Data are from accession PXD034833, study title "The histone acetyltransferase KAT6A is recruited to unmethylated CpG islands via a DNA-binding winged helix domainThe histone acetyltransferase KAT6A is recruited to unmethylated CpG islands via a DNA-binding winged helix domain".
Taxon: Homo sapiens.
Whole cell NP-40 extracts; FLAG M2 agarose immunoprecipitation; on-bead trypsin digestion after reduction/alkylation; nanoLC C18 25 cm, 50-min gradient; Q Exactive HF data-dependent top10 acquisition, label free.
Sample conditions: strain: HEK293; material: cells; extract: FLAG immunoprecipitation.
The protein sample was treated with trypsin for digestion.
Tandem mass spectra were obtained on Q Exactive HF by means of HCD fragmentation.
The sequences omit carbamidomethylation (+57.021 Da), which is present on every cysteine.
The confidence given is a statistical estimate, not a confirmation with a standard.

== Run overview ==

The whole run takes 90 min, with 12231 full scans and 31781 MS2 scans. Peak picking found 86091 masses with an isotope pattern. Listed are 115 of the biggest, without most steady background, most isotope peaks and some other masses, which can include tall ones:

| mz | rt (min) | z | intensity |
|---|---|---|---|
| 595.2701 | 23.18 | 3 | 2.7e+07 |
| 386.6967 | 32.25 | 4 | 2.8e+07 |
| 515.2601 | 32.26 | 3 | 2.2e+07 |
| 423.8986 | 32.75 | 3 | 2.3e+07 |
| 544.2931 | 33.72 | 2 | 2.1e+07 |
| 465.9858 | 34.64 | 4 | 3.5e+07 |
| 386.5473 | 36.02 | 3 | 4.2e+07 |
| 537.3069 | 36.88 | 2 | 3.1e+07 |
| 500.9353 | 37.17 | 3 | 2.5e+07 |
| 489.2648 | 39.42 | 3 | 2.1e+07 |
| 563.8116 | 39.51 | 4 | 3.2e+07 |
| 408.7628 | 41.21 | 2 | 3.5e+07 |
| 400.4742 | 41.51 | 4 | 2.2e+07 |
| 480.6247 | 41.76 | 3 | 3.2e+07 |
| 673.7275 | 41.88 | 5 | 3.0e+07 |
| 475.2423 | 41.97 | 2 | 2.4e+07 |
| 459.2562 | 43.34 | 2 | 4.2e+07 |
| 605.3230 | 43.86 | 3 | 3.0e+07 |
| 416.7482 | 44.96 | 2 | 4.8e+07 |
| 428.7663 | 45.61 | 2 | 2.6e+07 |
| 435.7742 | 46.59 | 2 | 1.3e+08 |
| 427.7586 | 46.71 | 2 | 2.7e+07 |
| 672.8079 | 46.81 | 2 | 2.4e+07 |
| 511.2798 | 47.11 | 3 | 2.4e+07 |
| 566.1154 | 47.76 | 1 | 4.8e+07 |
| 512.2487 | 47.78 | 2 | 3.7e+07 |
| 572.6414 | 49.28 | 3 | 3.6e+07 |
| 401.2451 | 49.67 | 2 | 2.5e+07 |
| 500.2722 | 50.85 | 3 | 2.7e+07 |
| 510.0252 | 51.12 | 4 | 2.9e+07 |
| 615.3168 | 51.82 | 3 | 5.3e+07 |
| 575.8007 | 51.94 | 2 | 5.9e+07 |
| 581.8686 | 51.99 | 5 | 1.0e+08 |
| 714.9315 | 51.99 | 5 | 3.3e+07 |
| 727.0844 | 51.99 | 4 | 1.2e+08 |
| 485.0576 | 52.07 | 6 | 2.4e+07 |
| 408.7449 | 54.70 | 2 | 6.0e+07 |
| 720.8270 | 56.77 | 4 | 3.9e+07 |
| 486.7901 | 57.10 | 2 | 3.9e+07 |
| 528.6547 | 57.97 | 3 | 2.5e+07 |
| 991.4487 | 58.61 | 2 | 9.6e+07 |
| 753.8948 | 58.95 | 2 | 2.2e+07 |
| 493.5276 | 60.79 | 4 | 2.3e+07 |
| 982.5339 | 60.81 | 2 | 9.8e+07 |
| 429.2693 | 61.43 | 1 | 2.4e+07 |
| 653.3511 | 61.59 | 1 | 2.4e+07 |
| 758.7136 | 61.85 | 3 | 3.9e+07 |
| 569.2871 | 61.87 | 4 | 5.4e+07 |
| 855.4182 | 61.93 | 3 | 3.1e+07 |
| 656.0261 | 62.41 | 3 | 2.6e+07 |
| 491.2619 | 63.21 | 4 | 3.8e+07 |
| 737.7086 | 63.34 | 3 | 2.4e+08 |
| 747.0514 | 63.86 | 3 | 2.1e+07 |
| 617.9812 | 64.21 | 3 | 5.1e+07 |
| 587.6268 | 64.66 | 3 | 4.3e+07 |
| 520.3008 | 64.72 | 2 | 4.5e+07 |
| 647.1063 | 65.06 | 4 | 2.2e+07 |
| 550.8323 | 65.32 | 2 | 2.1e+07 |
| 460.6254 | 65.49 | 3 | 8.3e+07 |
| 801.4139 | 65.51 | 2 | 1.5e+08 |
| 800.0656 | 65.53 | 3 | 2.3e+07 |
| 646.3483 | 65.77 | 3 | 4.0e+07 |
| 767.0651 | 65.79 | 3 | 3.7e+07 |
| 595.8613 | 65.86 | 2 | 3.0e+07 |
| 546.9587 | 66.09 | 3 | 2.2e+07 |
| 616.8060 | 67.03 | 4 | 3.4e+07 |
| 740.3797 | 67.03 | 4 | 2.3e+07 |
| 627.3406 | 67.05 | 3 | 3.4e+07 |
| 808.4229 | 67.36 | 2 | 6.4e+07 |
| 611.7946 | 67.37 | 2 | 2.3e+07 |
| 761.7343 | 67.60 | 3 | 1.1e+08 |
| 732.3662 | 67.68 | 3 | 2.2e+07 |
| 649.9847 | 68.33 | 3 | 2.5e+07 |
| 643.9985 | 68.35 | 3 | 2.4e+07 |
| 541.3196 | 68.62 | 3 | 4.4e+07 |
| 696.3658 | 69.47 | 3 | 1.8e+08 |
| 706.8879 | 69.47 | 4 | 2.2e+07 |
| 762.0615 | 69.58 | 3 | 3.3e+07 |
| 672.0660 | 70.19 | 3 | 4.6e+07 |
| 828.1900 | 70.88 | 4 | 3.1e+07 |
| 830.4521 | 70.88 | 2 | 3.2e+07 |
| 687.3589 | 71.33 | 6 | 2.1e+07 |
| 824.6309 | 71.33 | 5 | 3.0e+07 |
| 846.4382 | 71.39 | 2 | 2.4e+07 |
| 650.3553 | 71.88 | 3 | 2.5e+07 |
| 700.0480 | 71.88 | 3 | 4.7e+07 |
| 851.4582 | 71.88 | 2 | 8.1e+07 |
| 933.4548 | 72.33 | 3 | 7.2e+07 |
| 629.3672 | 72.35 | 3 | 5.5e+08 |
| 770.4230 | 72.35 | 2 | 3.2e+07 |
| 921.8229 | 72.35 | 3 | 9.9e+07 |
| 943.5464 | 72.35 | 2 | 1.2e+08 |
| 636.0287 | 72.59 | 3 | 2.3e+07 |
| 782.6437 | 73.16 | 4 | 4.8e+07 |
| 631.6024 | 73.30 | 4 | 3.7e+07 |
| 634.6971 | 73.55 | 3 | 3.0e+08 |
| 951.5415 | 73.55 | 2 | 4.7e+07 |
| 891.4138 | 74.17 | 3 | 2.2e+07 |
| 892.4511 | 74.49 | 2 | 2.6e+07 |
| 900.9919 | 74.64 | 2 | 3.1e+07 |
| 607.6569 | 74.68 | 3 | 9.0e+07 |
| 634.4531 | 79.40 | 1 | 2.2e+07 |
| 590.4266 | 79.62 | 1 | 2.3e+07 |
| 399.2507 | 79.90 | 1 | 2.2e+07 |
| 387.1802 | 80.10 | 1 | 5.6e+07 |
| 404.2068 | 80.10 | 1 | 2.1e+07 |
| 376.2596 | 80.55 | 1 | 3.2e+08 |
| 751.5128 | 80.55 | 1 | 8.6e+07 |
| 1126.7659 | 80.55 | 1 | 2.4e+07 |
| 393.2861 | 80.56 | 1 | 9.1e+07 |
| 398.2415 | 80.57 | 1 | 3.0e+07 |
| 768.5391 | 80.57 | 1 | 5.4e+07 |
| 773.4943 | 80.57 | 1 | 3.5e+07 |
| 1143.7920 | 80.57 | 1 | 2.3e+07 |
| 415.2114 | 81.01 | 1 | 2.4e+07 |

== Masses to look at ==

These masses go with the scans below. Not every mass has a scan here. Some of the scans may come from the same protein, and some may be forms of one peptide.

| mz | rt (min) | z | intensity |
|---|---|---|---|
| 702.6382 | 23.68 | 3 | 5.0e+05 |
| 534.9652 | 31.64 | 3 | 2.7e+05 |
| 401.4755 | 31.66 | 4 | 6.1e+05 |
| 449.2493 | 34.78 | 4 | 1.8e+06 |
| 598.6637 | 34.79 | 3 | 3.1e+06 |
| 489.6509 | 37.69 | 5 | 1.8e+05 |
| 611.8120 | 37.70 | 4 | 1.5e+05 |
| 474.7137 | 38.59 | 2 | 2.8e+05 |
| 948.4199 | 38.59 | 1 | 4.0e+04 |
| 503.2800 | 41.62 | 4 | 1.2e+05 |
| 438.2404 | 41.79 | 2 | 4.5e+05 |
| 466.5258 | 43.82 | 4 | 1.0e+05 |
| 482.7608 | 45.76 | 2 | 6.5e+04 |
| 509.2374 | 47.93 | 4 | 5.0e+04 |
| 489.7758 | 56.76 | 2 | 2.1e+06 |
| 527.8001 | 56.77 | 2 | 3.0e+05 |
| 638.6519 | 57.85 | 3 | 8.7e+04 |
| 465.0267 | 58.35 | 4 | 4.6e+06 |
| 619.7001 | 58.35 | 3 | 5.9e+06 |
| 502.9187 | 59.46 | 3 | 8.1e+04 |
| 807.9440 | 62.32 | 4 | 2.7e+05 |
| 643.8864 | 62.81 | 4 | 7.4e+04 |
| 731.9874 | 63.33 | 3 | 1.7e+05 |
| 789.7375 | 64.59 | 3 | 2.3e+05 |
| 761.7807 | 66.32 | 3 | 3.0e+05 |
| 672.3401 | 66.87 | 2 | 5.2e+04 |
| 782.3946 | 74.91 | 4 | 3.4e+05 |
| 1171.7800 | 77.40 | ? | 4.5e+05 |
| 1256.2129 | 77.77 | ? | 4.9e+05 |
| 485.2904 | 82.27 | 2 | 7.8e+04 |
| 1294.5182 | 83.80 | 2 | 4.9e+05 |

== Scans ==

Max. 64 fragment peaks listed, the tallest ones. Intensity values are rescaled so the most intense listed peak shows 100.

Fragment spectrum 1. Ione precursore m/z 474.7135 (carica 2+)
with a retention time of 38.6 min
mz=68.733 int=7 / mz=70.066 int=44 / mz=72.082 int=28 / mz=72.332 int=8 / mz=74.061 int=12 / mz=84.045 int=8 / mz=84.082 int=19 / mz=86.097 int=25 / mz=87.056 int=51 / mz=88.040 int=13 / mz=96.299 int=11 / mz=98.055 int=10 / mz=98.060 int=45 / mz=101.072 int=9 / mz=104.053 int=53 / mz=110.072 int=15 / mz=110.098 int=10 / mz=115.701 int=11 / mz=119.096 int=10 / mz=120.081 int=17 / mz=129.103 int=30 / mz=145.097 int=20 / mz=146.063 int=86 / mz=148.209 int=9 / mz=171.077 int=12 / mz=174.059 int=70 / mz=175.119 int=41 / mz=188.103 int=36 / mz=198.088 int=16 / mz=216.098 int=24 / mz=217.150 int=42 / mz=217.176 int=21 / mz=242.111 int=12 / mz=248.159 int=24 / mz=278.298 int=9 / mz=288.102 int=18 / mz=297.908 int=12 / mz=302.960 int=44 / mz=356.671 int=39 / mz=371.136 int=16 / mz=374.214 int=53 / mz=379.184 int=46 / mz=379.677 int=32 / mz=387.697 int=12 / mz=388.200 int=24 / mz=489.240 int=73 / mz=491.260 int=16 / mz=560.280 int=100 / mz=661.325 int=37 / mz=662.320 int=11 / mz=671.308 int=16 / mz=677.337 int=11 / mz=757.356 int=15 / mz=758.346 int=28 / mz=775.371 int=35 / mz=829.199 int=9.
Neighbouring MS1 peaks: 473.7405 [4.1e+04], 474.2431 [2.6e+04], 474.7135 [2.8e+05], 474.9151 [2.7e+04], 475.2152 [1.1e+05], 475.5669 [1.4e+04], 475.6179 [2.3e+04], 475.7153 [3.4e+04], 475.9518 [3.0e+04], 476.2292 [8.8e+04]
Annotated peaks: y1 175.119; y3 374.214; y4 489.240; y5 560.280; y6 661.325; y7 775.371; b1 174.059; b2 288.102; y7-H2O 757.356; y7-NH3 758.346; y7-H2O^2 379.184; y7-NH3^2 379.677; b3-H2O 371.136; a1 146.063; int(NT-CO) 188.103; int(NT-H2O) 198.088; int(NT) 216.098; imm T 74.061; imm Q-NH3 84.045; imm N 87.056; imm D 88.040; imm Q 101.072; imm M 104.053
Interpretation: (+42.01)-MNTADQAR, confident
From: General transcription factor 3C polypeptide 4 (GTF3C4, Q9UKN8)

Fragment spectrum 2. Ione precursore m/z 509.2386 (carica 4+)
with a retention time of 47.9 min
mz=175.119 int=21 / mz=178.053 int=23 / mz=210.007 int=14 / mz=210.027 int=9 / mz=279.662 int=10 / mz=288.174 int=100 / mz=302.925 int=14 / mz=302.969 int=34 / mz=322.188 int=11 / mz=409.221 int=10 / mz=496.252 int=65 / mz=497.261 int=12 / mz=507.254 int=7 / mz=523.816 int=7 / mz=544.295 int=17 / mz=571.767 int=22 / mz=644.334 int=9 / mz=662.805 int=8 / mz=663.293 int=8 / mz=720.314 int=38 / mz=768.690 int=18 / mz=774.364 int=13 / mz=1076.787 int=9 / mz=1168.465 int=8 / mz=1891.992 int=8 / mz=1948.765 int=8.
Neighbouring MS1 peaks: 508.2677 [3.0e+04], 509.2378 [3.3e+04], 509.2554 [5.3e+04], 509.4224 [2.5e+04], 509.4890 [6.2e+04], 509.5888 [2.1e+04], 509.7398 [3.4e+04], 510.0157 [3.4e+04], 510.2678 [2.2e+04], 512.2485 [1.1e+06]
Annotated peaks: y1 175.119; y2 322.188; y3 409.221; y4 496.252; b11^2 662.805; b12^2 720.314
Interpretation: GSKWNTRESYDDVSSFR, probable
From: Probable rRNA-processing protein EBP2 (EBNA1BP2, Q99848)

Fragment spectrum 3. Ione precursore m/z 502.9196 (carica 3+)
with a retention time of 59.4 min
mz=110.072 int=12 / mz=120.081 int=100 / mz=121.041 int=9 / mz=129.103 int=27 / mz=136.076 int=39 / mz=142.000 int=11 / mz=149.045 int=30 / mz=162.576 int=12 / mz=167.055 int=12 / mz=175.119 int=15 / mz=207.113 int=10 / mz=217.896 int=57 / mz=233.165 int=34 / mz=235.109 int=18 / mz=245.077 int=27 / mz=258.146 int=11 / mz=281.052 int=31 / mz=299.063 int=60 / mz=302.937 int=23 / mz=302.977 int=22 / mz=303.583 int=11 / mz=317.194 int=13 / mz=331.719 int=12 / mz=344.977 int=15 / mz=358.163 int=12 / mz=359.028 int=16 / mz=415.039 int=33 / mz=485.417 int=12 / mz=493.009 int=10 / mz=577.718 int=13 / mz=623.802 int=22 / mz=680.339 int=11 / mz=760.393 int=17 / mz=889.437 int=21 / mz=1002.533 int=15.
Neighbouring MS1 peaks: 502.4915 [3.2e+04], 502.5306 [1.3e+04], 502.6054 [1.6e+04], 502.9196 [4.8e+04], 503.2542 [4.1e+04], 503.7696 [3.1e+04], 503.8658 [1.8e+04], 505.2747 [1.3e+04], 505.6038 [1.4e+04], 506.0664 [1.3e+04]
Annotated peaks: y1 175.119; y3 317.194; y7 760.393; y8 889.437; y9 1002.533; y11^2 623.802; y12^2 680.339; a2 233.165; int(LDE) 358.163; imm F 120.081
Interpretation: FLDELEDEAKAAR, confident
From: Cytochrome c oxidase assembly factor 3 homolog, mitochondrial (COA3, Q9Y2R0)

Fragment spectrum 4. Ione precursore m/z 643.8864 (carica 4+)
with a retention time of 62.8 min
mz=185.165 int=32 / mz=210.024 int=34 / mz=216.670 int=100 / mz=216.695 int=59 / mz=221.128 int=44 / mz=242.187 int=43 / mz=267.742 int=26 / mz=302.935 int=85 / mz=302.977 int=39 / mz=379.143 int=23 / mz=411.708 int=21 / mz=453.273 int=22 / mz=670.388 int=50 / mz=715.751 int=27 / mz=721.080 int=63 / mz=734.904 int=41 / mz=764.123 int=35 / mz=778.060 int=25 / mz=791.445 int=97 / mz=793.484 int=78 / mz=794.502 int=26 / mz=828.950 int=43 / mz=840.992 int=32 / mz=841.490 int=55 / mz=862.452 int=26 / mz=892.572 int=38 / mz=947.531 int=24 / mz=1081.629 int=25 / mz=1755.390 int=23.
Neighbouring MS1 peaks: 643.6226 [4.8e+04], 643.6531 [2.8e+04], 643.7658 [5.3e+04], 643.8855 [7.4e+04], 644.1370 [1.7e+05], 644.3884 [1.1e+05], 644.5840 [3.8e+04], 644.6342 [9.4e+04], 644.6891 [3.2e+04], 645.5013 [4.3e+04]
Annotated peaks: y13^2 670.388; y14^2 734.904; y15^2 791.445; y16^2 840.992; y18^2 947.531; y21^3 721.080; b8 793.484; b9 892.572; y2-H2O 242.187; y16^2 M+1 841.490
Interpretation: GLLKPGLNVVLEGPKKAVNDVNGLK, probable
From: Probable rRNA-processing protein EBP2 (EBNA1BP2, Q99848)

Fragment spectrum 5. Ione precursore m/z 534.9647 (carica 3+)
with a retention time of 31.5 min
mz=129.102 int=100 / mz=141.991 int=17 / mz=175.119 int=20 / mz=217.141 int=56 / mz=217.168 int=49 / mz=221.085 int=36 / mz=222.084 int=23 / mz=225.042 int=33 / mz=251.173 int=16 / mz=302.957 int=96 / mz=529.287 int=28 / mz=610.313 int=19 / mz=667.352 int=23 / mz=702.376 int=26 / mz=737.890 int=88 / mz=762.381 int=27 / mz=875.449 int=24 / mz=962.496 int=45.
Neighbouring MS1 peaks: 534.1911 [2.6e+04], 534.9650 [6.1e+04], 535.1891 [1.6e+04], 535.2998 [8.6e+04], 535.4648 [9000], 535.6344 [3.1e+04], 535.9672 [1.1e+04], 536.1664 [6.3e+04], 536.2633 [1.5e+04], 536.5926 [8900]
Annotated peaks: y1 175.119; y6 762.381; y7 875.449; y8 962.496; y10^2 610.313; y12^2 702.376; y13^2 737.890; parent-NH3^3 529.287
Interpretation: KAALEKSLEDTKNR, confident
From: Keratin, type I cytoskeletal 9 (KRT9, P35527) (or a close relative), a common contaminant

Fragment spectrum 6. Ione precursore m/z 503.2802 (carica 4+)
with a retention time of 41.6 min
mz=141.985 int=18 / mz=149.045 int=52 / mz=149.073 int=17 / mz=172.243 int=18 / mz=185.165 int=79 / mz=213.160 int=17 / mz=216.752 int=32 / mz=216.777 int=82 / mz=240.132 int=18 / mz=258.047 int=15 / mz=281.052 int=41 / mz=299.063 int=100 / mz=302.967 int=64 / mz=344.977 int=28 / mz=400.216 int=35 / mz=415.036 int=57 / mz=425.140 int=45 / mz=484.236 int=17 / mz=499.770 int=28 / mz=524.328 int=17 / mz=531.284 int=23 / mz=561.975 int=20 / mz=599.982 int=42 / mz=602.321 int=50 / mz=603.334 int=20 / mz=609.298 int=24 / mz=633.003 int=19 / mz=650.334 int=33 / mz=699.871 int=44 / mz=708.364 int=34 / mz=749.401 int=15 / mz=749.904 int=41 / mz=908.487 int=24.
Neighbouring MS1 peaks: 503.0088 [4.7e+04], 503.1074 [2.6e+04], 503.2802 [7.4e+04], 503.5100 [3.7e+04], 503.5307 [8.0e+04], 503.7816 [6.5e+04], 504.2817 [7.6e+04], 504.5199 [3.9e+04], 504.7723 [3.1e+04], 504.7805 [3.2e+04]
Annotated peaks: y4 524.328; y11^2 650.334; y12^2 699.871; y13^2 749.401; y16^3 599.982; y17^3 633.003; b2 213.160; a2 185.165; int(VDGK) 400.216
Interpretation: IVDGKVVSETNDTKVLRH, probable
From: Keratin, type I cytoskeletal 18 (KRT18, P05783) (or a close relative)

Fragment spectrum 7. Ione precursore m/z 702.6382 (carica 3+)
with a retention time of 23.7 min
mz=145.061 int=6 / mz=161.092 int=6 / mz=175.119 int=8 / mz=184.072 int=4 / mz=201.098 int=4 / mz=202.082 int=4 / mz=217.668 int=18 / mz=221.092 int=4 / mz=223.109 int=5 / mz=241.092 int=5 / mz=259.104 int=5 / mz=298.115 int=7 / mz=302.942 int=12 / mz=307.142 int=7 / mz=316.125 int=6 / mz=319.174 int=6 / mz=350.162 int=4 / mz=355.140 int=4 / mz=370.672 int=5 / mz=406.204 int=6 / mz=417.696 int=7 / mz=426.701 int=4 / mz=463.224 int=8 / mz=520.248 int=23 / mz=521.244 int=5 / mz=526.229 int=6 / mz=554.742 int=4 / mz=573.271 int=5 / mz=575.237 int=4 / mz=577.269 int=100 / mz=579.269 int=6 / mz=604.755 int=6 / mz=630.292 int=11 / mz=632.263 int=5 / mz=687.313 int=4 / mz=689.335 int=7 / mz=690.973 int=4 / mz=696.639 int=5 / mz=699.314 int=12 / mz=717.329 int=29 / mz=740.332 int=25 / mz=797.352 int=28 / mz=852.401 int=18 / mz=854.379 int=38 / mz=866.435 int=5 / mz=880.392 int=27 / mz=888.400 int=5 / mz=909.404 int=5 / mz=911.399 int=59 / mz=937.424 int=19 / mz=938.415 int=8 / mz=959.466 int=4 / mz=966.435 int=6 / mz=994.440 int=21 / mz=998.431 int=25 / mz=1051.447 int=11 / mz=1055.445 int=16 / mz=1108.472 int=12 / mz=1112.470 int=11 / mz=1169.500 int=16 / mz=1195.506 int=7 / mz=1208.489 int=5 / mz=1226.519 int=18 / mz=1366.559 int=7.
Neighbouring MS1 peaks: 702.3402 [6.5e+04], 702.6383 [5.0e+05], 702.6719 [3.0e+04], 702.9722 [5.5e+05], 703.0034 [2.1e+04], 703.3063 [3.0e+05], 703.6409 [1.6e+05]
Annotated peaks: y1 175.119; y3 319.174; y4 406.204; y5 463.224; y6 520.248; y7 577.269; y8 740.332; y8^2 370.672; y9 797.352; y10 854.379; y11 911.399; y12 998.431; y13 1055.445; y14 1112.470; y15 1169.500; y16 1226.519; b2 145.061; b7 573.271; b8 630.292; b9 717.329; b10 880.392; b11 937.424; b12 994.440; b13 1051.447; b13^2 526.229; b14 1108.472; b14^2 554.742; b15 1195.506; b18 1366.559; y5-H2O^2 223.109; y16-H2O 1208.489; y16-H2O^2 604.755; b8-NH3^2 307.142; b9-H2O 699.314; b9-H2O^2 350.162; a9 689.335; a10 852.401; a12 966.435; parent-H2O^3 696.639; int(GGS-H2O) 184.072; int(GGS) 202.082; int(YG) 221.092; int(GGSG) 259.104
Interpretation: GSR(+14.02)GGSGGSYGGGGSGGGYGGGSGSR, confident
From: Keratin, type I cytoskeletal 9 (KRT9, P35527) (or a close relative), a common contaminant

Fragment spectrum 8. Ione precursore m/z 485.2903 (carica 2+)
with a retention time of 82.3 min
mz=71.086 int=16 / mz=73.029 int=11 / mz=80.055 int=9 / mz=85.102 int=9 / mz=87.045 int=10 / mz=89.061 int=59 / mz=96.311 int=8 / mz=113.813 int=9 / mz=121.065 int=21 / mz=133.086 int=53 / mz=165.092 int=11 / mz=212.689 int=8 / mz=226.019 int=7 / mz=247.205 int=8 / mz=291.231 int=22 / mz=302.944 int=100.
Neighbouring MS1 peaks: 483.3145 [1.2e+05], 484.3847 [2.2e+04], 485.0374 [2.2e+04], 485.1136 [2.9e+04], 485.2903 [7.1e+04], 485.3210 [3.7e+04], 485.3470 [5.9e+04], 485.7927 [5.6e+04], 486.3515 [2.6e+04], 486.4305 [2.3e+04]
Annotated peaks: none
Interpretation: none found

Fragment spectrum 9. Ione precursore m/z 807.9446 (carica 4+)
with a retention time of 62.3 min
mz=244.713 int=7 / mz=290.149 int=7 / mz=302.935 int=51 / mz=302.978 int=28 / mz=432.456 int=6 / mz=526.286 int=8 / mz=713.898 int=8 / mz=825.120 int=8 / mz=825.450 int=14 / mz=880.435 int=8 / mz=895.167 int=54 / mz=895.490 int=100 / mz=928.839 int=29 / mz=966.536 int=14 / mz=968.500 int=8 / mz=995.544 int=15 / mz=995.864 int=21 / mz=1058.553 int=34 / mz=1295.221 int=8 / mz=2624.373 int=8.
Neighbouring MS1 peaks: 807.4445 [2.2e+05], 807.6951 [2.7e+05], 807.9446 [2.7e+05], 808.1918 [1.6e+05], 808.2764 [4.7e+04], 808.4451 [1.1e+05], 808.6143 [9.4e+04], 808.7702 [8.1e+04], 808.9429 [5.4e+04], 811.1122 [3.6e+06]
Annotated peaks: y2 290.149; y13^2 713.898; y18^2 966.536; y20^2 1058.553; y24^3 825.120; y26^3 895.167; y27^3 928.839; y29^3 995.544; y7-H2O 895.490; b5-H2O 526.286; y24^3 M+1 825.450
Interpretation: ELSLTPITGAKPSATGYLGSVAAKRPLQEDR selected as M+2, probable
From: Protein Wiz (WIZ, O95785)

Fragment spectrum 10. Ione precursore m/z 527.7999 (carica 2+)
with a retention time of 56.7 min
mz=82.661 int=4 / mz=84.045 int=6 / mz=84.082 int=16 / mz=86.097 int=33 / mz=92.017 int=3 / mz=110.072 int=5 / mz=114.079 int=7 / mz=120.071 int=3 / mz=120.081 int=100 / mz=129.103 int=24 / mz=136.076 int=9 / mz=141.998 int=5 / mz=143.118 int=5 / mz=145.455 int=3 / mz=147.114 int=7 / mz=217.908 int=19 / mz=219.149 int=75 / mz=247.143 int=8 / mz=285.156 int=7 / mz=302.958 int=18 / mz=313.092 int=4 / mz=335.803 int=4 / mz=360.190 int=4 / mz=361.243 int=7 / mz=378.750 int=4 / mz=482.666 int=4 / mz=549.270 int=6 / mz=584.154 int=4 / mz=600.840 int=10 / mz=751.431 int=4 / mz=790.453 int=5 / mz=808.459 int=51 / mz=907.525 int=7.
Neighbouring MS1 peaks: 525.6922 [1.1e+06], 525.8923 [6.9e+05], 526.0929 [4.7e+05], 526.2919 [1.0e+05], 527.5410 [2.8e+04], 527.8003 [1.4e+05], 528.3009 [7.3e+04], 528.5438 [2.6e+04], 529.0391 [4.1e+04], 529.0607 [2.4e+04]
Annotated peaks: y1 147.114; y3 361.243; y6 751.431; y7 808.459; y8 907.525; b2 247.143; y1-H2O 129.103; y7-H2O 790.453; a2 219.149; int(GNI) 285.156; imm K-NH3 84.082; imm L/I 86.097; imm F 120.081; imm Y 136.076
Interpretation: FVGNIYTLK, confident
From: Protein Wiz (WIZ, O95785)

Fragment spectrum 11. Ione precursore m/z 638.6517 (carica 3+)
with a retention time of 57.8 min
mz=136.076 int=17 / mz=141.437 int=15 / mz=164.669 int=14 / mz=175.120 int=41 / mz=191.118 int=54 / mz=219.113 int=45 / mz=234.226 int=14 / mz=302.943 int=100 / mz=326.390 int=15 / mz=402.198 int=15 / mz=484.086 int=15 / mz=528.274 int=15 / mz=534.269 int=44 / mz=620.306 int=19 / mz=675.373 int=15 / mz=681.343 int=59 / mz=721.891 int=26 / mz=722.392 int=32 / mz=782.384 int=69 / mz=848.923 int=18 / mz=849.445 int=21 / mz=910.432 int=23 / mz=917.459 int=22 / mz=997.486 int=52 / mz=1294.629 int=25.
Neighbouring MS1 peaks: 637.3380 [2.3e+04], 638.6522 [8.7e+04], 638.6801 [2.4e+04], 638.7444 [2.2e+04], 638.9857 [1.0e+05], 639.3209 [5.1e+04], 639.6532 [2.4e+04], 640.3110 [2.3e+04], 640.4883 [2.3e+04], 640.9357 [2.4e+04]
Annotated peaks: y1 175.120; y4 534.269; y5 681.343; y6 782.384; y7 910.432; y8 997.486; y11 1294.629; b2 219.113; b6 620.306; b9 917.459; a2 191.118; int(ASKD) 402.198
Interpretation: FAASKDPTVSQTFMLDR, confident
From: General transcription factor 3C polypeptide 4 (GTF3C4, Q9UKN8)

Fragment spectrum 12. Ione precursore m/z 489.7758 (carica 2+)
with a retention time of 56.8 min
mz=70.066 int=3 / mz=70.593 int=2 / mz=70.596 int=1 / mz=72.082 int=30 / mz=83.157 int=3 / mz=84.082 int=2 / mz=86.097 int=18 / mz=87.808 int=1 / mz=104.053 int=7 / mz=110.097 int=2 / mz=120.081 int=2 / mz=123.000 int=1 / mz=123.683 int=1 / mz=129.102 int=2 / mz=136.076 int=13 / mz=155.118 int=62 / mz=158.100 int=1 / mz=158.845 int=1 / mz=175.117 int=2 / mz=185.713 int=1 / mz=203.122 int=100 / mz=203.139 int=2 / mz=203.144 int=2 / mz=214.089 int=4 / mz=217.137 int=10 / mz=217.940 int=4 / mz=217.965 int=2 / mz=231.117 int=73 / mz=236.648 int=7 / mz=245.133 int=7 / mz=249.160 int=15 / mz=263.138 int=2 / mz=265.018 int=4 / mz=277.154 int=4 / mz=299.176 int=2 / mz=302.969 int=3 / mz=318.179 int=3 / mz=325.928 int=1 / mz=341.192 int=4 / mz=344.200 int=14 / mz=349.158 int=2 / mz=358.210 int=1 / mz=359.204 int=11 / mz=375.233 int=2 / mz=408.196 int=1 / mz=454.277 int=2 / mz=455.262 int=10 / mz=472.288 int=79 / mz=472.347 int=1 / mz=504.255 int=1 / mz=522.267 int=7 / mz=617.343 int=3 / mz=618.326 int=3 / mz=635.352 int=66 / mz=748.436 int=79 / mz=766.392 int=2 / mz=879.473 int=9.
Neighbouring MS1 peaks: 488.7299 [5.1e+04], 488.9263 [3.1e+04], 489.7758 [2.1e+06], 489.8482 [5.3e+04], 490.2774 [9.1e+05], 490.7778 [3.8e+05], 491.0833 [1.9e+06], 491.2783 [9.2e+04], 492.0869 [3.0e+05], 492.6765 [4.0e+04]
Annotated peaks: y3 375.233; y4 472.288; y4^2 236.648; y5 635.352; y5^2 318.179; y6 748.436; y7 879.473; b2 231.117; b3 344.200; y3-NH3 358.210; y4-H2O 454.277; y4-NH3 455.262; y5-H2O 617.343; y5-NH3 618.326; a2 203.122; int(ML-CO) 217.137; int(ML) 245.133; int(LY-CO) 249.160; int(LY) 277.154; int(PSR) 341.192; int(MLY) 408.196; int(YPSR) 504.255; imm P 70.066; imm V 72.082; imm L/I 86.097; imm M 104.053; imm Y 136.076
Interpretation: VMLYPSRI, confident
From: Large ribosomal subunit protein eL33 (RPL35A, P18077)

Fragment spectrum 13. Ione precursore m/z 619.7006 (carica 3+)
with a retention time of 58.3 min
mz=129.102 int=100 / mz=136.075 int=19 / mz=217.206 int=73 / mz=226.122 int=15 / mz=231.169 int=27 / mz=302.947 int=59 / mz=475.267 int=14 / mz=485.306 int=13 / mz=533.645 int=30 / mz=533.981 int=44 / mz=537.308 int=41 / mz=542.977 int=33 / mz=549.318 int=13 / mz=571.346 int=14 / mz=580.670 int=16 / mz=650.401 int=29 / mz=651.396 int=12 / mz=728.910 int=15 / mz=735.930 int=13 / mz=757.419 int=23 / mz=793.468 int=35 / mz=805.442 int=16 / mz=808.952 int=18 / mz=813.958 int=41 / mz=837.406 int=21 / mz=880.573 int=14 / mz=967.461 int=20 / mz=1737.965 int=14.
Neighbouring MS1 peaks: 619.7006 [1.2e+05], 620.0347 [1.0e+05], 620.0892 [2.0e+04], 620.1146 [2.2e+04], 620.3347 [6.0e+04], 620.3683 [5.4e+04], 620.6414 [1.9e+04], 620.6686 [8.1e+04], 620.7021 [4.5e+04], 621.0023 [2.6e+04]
Annotated peaks: y2 231.169; b4 485.306; b12^2 728.910; b13^2 757.419; b14^2 813.958; b14-NH3^2 805.442; imm Y 136.075
Interpretation: KIDKYTEVLKTHGLLV, probable
From: Large ribosomal subunit protein uL13 (RPL13A, P40429)

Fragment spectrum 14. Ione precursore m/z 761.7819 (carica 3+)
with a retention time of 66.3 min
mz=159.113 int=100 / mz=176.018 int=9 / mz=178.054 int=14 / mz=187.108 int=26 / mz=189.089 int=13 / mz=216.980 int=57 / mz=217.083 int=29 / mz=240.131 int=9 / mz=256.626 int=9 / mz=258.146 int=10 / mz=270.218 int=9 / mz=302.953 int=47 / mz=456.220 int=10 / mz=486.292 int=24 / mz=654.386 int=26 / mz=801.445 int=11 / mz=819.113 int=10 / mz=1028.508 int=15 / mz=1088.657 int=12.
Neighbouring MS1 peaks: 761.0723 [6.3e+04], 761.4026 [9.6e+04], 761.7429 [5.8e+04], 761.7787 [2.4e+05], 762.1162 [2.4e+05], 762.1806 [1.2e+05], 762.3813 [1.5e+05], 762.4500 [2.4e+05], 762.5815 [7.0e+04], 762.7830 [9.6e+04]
Annotated peaks: none
Interpretation: unassigned

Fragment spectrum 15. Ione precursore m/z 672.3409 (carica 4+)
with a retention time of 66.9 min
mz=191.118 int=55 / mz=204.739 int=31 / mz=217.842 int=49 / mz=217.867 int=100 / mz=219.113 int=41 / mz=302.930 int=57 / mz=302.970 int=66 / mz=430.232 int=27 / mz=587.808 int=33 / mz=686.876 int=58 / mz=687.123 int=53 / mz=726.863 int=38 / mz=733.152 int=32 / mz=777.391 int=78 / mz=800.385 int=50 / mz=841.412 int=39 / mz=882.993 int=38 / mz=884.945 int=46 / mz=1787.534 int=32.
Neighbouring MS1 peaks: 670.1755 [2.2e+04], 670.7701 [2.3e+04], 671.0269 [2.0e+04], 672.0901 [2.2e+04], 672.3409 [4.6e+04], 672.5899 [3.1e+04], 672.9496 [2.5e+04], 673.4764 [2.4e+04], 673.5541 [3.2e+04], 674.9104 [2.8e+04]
Annotated peaks: y4 430.232; y10^2 587.808; y12^2 726.863; y13^2 777.391; y14^2 841.412; y15^2 884.945; b2 219.113; b8-H2O 800.385; a2 191.118
Interpretation: FAASKDPTVSQTFMLDRVFNPEGK selected as M+1, probable
From: General transcription factor 3C polypeptide 4 (GTF3C4, Q9UKN8)

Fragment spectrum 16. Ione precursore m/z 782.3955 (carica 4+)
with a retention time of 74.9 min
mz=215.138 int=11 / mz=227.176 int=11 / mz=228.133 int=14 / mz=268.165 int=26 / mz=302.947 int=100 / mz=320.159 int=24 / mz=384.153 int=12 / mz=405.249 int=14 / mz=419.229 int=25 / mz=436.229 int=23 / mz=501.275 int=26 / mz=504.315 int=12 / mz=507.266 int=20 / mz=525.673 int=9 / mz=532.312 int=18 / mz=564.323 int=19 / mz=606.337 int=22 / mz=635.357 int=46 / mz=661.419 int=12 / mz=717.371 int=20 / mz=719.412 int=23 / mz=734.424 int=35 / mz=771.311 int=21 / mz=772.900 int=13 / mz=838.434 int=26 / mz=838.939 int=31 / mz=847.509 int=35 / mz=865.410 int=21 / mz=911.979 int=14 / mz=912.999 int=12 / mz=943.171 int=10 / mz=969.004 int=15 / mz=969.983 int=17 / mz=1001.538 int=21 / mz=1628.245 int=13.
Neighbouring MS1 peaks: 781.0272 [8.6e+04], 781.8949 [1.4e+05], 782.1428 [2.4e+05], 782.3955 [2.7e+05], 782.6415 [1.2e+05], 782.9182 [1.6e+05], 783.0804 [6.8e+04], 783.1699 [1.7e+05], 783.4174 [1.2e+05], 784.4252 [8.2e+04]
Annotated peaks: none
Interpretation: unidentified

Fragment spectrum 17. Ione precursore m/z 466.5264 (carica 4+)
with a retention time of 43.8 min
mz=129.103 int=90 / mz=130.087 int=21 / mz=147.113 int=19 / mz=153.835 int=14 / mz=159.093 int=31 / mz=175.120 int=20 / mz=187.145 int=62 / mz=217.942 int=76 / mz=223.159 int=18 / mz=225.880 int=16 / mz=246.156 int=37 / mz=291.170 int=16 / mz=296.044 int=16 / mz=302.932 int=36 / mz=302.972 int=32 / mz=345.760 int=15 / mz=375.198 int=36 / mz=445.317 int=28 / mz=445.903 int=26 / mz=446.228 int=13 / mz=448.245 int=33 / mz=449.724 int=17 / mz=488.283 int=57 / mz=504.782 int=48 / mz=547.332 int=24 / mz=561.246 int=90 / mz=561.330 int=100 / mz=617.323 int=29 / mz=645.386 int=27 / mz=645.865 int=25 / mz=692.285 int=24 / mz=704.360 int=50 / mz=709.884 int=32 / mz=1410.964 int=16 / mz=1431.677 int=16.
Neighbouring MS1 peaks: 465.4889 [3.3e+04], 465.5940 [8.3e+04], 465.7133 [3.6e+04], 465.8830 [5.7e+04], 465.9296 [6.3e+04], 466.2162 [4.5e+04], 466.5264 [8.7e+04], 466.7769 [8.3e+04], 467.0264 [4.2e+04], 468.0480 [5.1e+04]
Annotated peaks: y1 147.113; y4 445.317; y4^2 223.159; y6 645.386; b7^2 448.245; b8^2 504.782; b9^2 561.330; b12^2 709.884; y1-H2O 129.103; y1-NH3 130.087; b3-H2O^2 175.120
Interpretation: RPLQEDRLLPAEVKAK, probable
From: Protein Wiz (WIZ, O95785)

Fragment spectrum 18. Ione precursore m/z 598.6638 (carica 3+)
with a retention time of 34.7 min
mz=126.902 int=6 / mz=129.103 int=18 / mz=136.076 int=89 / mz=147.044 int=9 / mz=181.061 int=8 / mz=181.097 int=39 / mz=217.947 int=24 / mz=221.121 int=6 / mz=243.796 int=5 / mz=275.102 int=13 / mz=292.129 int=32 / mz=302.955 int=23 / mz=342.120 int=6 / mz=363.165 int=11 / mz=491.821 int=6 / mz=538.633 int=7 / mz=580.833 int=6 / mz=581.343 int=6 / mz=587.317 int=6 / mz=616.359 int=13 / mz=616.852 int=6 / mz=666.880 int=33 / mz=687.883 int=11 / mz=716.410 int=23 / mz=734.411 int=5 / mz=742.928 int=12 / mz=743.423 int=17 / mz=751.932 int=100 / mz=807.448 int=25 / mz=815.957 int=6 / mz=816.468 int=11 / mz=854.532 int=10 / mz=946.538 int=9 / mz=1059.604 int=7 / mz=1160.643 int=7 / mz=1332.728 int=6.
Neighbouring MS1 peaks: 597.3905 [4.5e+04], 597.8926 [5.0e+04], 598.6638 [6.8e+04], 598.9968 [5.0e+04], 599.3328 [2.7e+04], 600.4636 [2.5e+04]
Annotated peaks: y7 946.538; y8 1059.604; y9 1160.643; y9^2 580.833; y10^2 616.359; y11 1332.728; y11^2 666.880; y12^2 716.410; y13^2 751.932; y14^2 815.957; b2 292.129; b3 363.165; y1-H2O 129.103; y13-H2O^2 742.928; y13-NH3^2 743.423; y14-NH3^2 807.448; b2-NH3 275.102; imm Y 136.076
Interpretation: YQAVTATLEEKRKEK, confident
From: Large ribosomal subunit protein uL13 (RPL13A, P40429) (or a close relative)

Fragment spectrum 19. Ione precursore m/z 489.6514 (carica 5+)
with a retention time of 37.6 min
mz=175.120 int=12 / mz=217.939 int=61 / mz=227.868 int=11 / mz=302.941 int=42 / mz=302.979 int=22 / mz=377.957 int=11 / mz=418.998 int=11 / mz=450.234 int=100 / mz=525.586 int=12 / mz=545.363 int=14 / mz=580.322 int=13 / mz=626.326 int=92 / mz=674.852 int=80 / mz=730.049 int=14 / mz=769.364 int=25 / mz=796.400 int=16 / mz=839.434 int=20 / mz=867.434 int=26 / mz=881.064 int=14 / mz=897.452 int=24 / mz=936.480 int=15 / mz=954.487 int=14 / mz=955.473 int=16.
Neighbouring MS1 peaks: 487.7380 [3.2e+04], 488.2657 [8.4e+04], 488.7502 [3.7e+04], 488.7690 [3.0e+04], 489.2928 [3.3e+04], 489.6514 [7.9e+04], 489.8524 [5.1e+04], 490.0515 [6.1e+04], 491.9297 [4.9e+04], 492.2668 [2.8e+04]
Annotated peaks: y1 175.120; y6 769.364; y7 897.452; y11^2 626.326; y12^2 674.852; y12^3 450.234; b9 867.434; a9 839.434
Interpretation: AADGGERPLAASPPGTVKAEEHQR, probable
From: Protein Wiz (WIZ, O95785)

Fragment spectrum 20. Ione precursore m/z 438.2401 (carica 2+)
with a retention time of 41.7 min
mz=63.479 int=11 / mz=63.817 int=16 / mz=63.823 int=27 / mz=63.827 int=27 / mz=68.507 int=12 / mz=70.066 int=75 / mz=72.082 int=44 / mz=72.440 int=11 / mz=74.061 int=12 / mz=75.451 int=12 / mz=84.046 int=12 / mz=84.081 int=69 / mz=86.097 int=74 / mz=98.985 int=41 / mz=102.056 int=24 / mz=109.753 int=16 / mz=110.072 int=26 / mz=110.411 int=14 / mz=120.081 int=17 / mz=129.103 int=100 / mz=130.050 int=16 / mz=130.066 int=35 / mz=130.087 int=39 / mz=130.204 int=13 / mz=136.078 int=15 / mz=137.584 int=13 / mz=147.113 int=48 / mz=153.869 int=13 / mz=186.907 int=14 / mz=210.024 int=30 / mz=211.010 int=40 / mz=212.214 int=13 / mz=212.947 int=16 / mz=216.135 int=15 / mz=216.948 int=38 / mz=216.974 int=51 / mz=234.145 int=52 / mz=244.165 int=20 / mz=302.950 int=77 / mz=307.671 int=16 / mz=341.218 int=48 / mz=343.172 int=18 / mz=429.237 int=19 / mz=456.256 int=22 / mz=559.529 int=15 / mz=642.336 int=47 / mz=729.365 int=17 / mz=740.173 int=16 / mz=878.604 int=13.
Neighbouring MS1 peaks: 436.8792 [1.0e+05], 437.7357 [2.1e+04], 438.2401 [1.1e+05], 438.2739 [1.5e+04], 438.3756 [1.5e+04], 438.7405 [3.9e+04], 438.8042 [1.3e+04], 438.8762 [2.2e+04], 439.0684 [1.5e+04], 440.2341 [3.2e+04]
Annotated peaks: y1 147.113; y2 234.145; b1 130.050; b3 343.172; b4 456.256; b5 642.336; b6 729.365; y1-H2O 129.103; y1-NH3 130.087; y2-H2O 216.135; a1 102.056; parent-H2O^2 429.237; imm K-NH3 84.081; imm L/I 86.097
Interpretation: (+42.01)-SGRLWSK, probable
From: Large ribosomal subunit protein eL33 (RPL35A, P18077)

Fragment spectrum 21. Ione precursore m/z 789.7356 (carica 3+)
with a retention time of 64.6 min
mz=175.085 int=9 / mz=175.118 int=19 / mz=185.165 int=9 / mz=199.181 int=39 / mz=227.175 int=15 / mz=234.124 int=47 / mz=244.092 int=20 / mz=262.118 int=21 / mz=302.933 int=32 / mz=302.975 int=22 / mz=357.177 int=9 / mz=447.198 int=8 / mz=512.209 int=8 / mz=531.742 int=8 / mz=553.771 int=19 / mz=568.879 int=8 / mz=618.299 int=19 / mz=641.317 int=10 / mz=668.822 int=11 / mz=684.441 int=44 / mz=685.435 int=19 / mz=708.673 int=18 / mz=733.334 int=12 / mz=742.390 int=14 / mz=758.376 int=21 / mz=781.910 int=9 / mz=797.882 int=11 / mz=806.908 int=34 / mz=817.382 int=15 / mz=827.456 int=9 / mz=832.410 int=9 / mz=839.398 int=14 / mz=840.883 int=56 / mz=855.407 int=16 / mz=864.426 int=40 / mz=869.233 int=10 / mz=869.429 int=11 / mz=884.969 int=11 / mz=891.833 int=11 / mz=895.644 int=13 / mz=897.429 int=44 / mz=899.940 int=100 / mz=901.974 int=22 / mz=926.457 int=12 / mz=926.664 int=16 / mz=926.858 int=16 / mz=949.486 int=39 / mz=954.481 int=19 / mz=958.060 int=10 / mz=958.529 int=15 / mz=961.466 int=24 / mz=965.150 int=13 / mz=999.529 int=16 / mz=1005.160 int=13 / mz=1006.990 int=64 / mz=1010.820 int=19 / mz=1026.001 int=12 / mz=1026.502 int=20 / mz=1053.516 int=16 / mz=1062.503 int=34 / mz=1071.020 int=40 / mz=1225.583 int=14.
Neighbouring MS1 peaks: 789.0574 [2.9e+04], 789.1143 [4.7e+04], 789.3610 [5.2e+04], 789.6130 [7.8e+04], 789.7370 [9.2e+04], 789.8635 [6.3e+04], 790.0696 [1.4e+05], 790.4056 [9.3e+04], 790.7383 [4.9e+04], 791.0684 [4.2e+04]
Annotated peaks: y1 175.118; y5 618.299; y6 733.334; y13^2 742.390; y14^2 806.908; y15^2 864.426; y16^2 899.940; y17^2 949.486; y18^2 1006.990; y19^2 1071.020; b2 227.175; y15-H2O^2 855.407; y19-NH3^2 1062.503; a2 199.181; int(LQD) 357.177
Interpretation: ILQDVADEEIAALPRDSCPVR, confident
From: Small ribosomal subunit protein uS14m (MRPS14, O60783)

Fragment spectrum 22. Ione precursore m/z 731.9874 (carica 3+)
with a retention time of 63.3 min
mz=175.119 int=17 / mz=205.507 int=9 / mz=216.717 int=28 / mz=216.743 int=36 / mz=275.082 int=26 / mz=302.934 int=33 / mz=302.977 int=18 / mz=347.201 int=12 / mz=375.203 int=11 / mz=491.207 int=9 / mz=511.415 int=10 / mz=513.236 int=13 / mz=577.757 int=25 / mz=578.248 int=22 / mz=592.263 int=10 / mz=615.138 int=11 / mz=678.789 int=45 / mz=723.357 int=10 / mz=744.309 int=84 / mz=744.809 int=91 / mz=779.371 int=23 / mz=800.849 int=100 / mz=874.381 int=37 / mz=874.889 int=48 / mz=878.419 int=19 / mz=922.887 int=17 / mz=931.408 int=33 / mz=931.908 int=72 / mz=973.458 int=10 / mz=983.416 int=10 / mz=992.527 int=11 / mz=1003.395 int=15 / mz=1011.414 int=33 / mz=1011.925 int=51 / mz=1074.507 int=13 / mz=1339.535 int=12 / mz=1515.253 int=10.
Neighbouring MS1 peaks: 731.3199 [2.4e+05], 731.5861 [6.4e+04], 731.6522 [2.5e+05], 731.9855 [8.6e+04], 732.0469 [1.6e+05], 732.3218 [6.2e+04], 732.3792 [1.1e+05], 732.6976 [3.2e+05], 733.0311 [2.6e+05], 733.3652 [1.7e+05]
Annotated peaks: y1 175.119; y3 347.201; y8^2 513.236; y9^2 577.757; y11^2 678.789; y12^2 744.309; y13^2 800.849; y14^2 874.381; y15^2 931.408; y16^2 1011.414; b5 592.263; y7-H2O 878.419; y11-NH3 1339.535; y15-NH3^2 922.887; int(CN) 275.082; int(NFL) 375.203; y12^2 M+1 744.809; y14^2 M+1 874.889; y15^2 M+1 931.908
Interpretation: GLCNFLMSDEEYDDRTAR selected as M+2, confident
From: General transcription factor 3C polypeptide 4 (GTF3C4, Q9UKN8)

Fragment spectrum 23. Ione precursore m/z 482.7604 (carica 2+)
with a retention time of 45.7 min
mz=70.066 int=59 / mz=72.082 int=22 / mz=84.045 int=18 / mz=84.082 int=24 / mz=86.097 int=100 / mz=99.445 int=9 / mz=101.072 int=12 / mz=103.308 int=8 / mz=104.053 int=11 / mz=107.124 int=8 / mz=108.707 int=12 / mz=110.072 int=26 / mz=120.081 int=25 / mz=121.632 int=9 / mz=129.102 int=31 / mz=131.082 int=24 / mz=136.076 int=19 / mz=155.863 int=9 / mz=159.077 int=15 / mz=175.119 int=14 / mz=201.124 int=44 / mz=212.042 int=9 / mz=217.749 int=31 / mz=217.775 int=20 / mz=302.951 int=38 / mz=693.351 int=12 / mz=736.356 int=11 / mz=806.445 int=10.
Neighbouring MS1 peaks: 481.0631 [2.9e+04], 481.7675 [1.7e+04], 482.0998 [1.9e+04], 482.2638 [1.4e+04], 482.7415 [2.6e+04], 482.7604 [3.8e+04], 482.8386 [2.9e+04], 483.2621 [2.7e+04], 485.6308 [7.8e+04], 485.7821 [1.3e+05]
Annotated peaks: y1 175.119; b2 201.124; b6 693.351; imm P 70.066; imm V 72.082; imm H 110.072; imm F 120.081
Interpretation: TVAHHFPR, unlikely
From: Chondroitin sulfate glucuronyltransferase (CHPF2, Q9P2E5), if the peptide is right

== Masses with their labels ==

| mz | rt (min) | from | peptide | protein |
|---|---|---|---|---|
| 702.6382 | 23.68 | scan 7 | GSR(+14.02)GGSGGSYGGGGSGGGYGGGSGSR | KRT9 (or a close relative), a contaminant |
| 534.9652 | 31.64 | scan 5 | KAALEKSLEDTKNR | KRT9 (or a close relative), a contaminant |
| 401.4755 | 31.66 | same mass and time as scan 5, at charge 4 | KAALEKSLEDTKNR | KRT9 (or a close relative), a contaminant |
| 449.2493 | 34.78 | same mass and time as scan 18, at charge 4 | YQAVTATLEEKRKEK | RPL13A (or a close relative) |
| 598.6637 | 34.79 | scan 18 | YQAVTATLEEKRKEK | RPL13A (or a close relative) |
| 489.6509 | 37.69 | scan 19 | AADGGERPLAASPPGTVKAEEHQR | WIZ |
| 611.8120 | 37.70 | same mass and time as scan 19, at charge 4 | AADGGERPLAASPPGTVKAEEHQR | WIZ |
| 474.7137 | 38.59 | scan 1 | (+42.01)-MNTADQAR | GTF3C4 |
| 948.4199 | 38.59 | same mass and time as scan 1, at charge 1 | (+42.01)-MNTADQAR | GTF3C4 |
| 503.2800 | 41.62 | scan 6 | IVDGKVVSETNDTKVLRH | KRT18 (or a close relative) |
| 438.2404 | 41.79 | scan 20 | (+42.01)-SGRLWSK | RPL35A |
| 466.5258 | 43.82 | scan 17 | RPLQEDRLLPAEVKAK | WIZ |
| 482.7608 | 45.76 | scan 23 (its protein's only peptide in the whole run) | TVAHHFPR (only a guess) | CHPF2, if the peptide is right (rests on one peptide) |
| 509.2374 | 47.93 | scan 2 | GSKWNTRESYDDVSSFR | EBNA1BP2 |
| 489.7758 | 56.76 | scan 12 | VMLYPSRI | RPL35A |
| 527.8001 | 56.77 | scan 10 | FVGNIYTLK | WIZ |
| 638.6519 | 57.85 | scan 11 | FAASKDPTVSQTFMLDR | GTF3C4 |
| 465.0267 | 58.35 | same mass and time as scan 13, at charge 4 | KIDKYTEVLKTHGLLV | RPL13A |
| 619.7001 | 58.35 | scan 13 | KIDKYTEVLKTHGLLV | RPL13A |
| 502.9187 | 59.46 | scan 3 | FLDELEDEAKAAR | COA3 |
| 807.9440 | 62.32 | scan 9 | ELSLTPITGAKPSATGYLGSVAAKRPLQEDR selected as M+2 | WIZ |
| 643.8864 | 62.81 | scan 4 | GLLKPGLNVVLEGPKKAVNDVNGLK | EBNA1BP2 |
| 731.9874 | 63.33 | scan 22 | GLCNFLMSDEEYDDRTAR selected as M+2 | GTF3C4 |
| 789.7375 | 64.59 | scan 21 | ILQDVADEEIAALPRDSCPVR | MRPS14 |
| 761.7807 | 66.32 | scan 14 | unlabelled | - |
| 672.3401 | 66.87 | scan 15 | FAASKDPTVSQTFMLDRVFNPEGK selected as M+1 | GTF3C4 |
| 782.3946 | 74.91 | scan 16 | unlabelled | - |
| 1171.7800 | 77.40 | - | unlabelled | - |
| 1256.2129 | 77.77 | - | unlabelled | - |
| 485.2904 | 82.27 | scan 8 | unlabelled | - |
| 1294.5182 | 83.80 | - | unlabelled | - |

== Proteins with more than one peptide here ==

- Scans 1, 11, 15 and 22: 4 peptides of General transcription factor 3C polypeptide 4 (GTF3C4, Q9UKN8). These scans cover residues 1-8, 133-156 and 711-728 of its 822 residues.
- Scans 2 and 4: 2 peptides of Probable rRNA-processing protein EBP2 (EBNA1BP2, Q99848). These scans cover residues 30-54 and 256-272 of its 306 residues.
- Scans 5 and 7: 2 peptides of Keratin, type I cytoskeletal 9 (KRT9, P35527), a common contaminant. These scans cover residues 391-404 and 488-513 of its 623 residues.
- Scans 9, 10, 17 and 19: 4 peptides of Protein Wiz (WIZ, O95785). These scans cover residues 1333-1372, 1506-1529 and 1589-1597 of its 1651 residues.
- Scans 12 and 20: 2 peptides of Large ribosomal subunit protein eL33 (RPL35A, P18077). These scans cover residues 2-8 and 103-110 of its 110 residues.
- Scans 13 and 18: 2 peptides of Large ribosomal subunit protein uL13 (RPL13A, P40429). These scans cover residues 149-163 and 188-203 of its 203 residues. 1 of the peptides could also come from a close relative.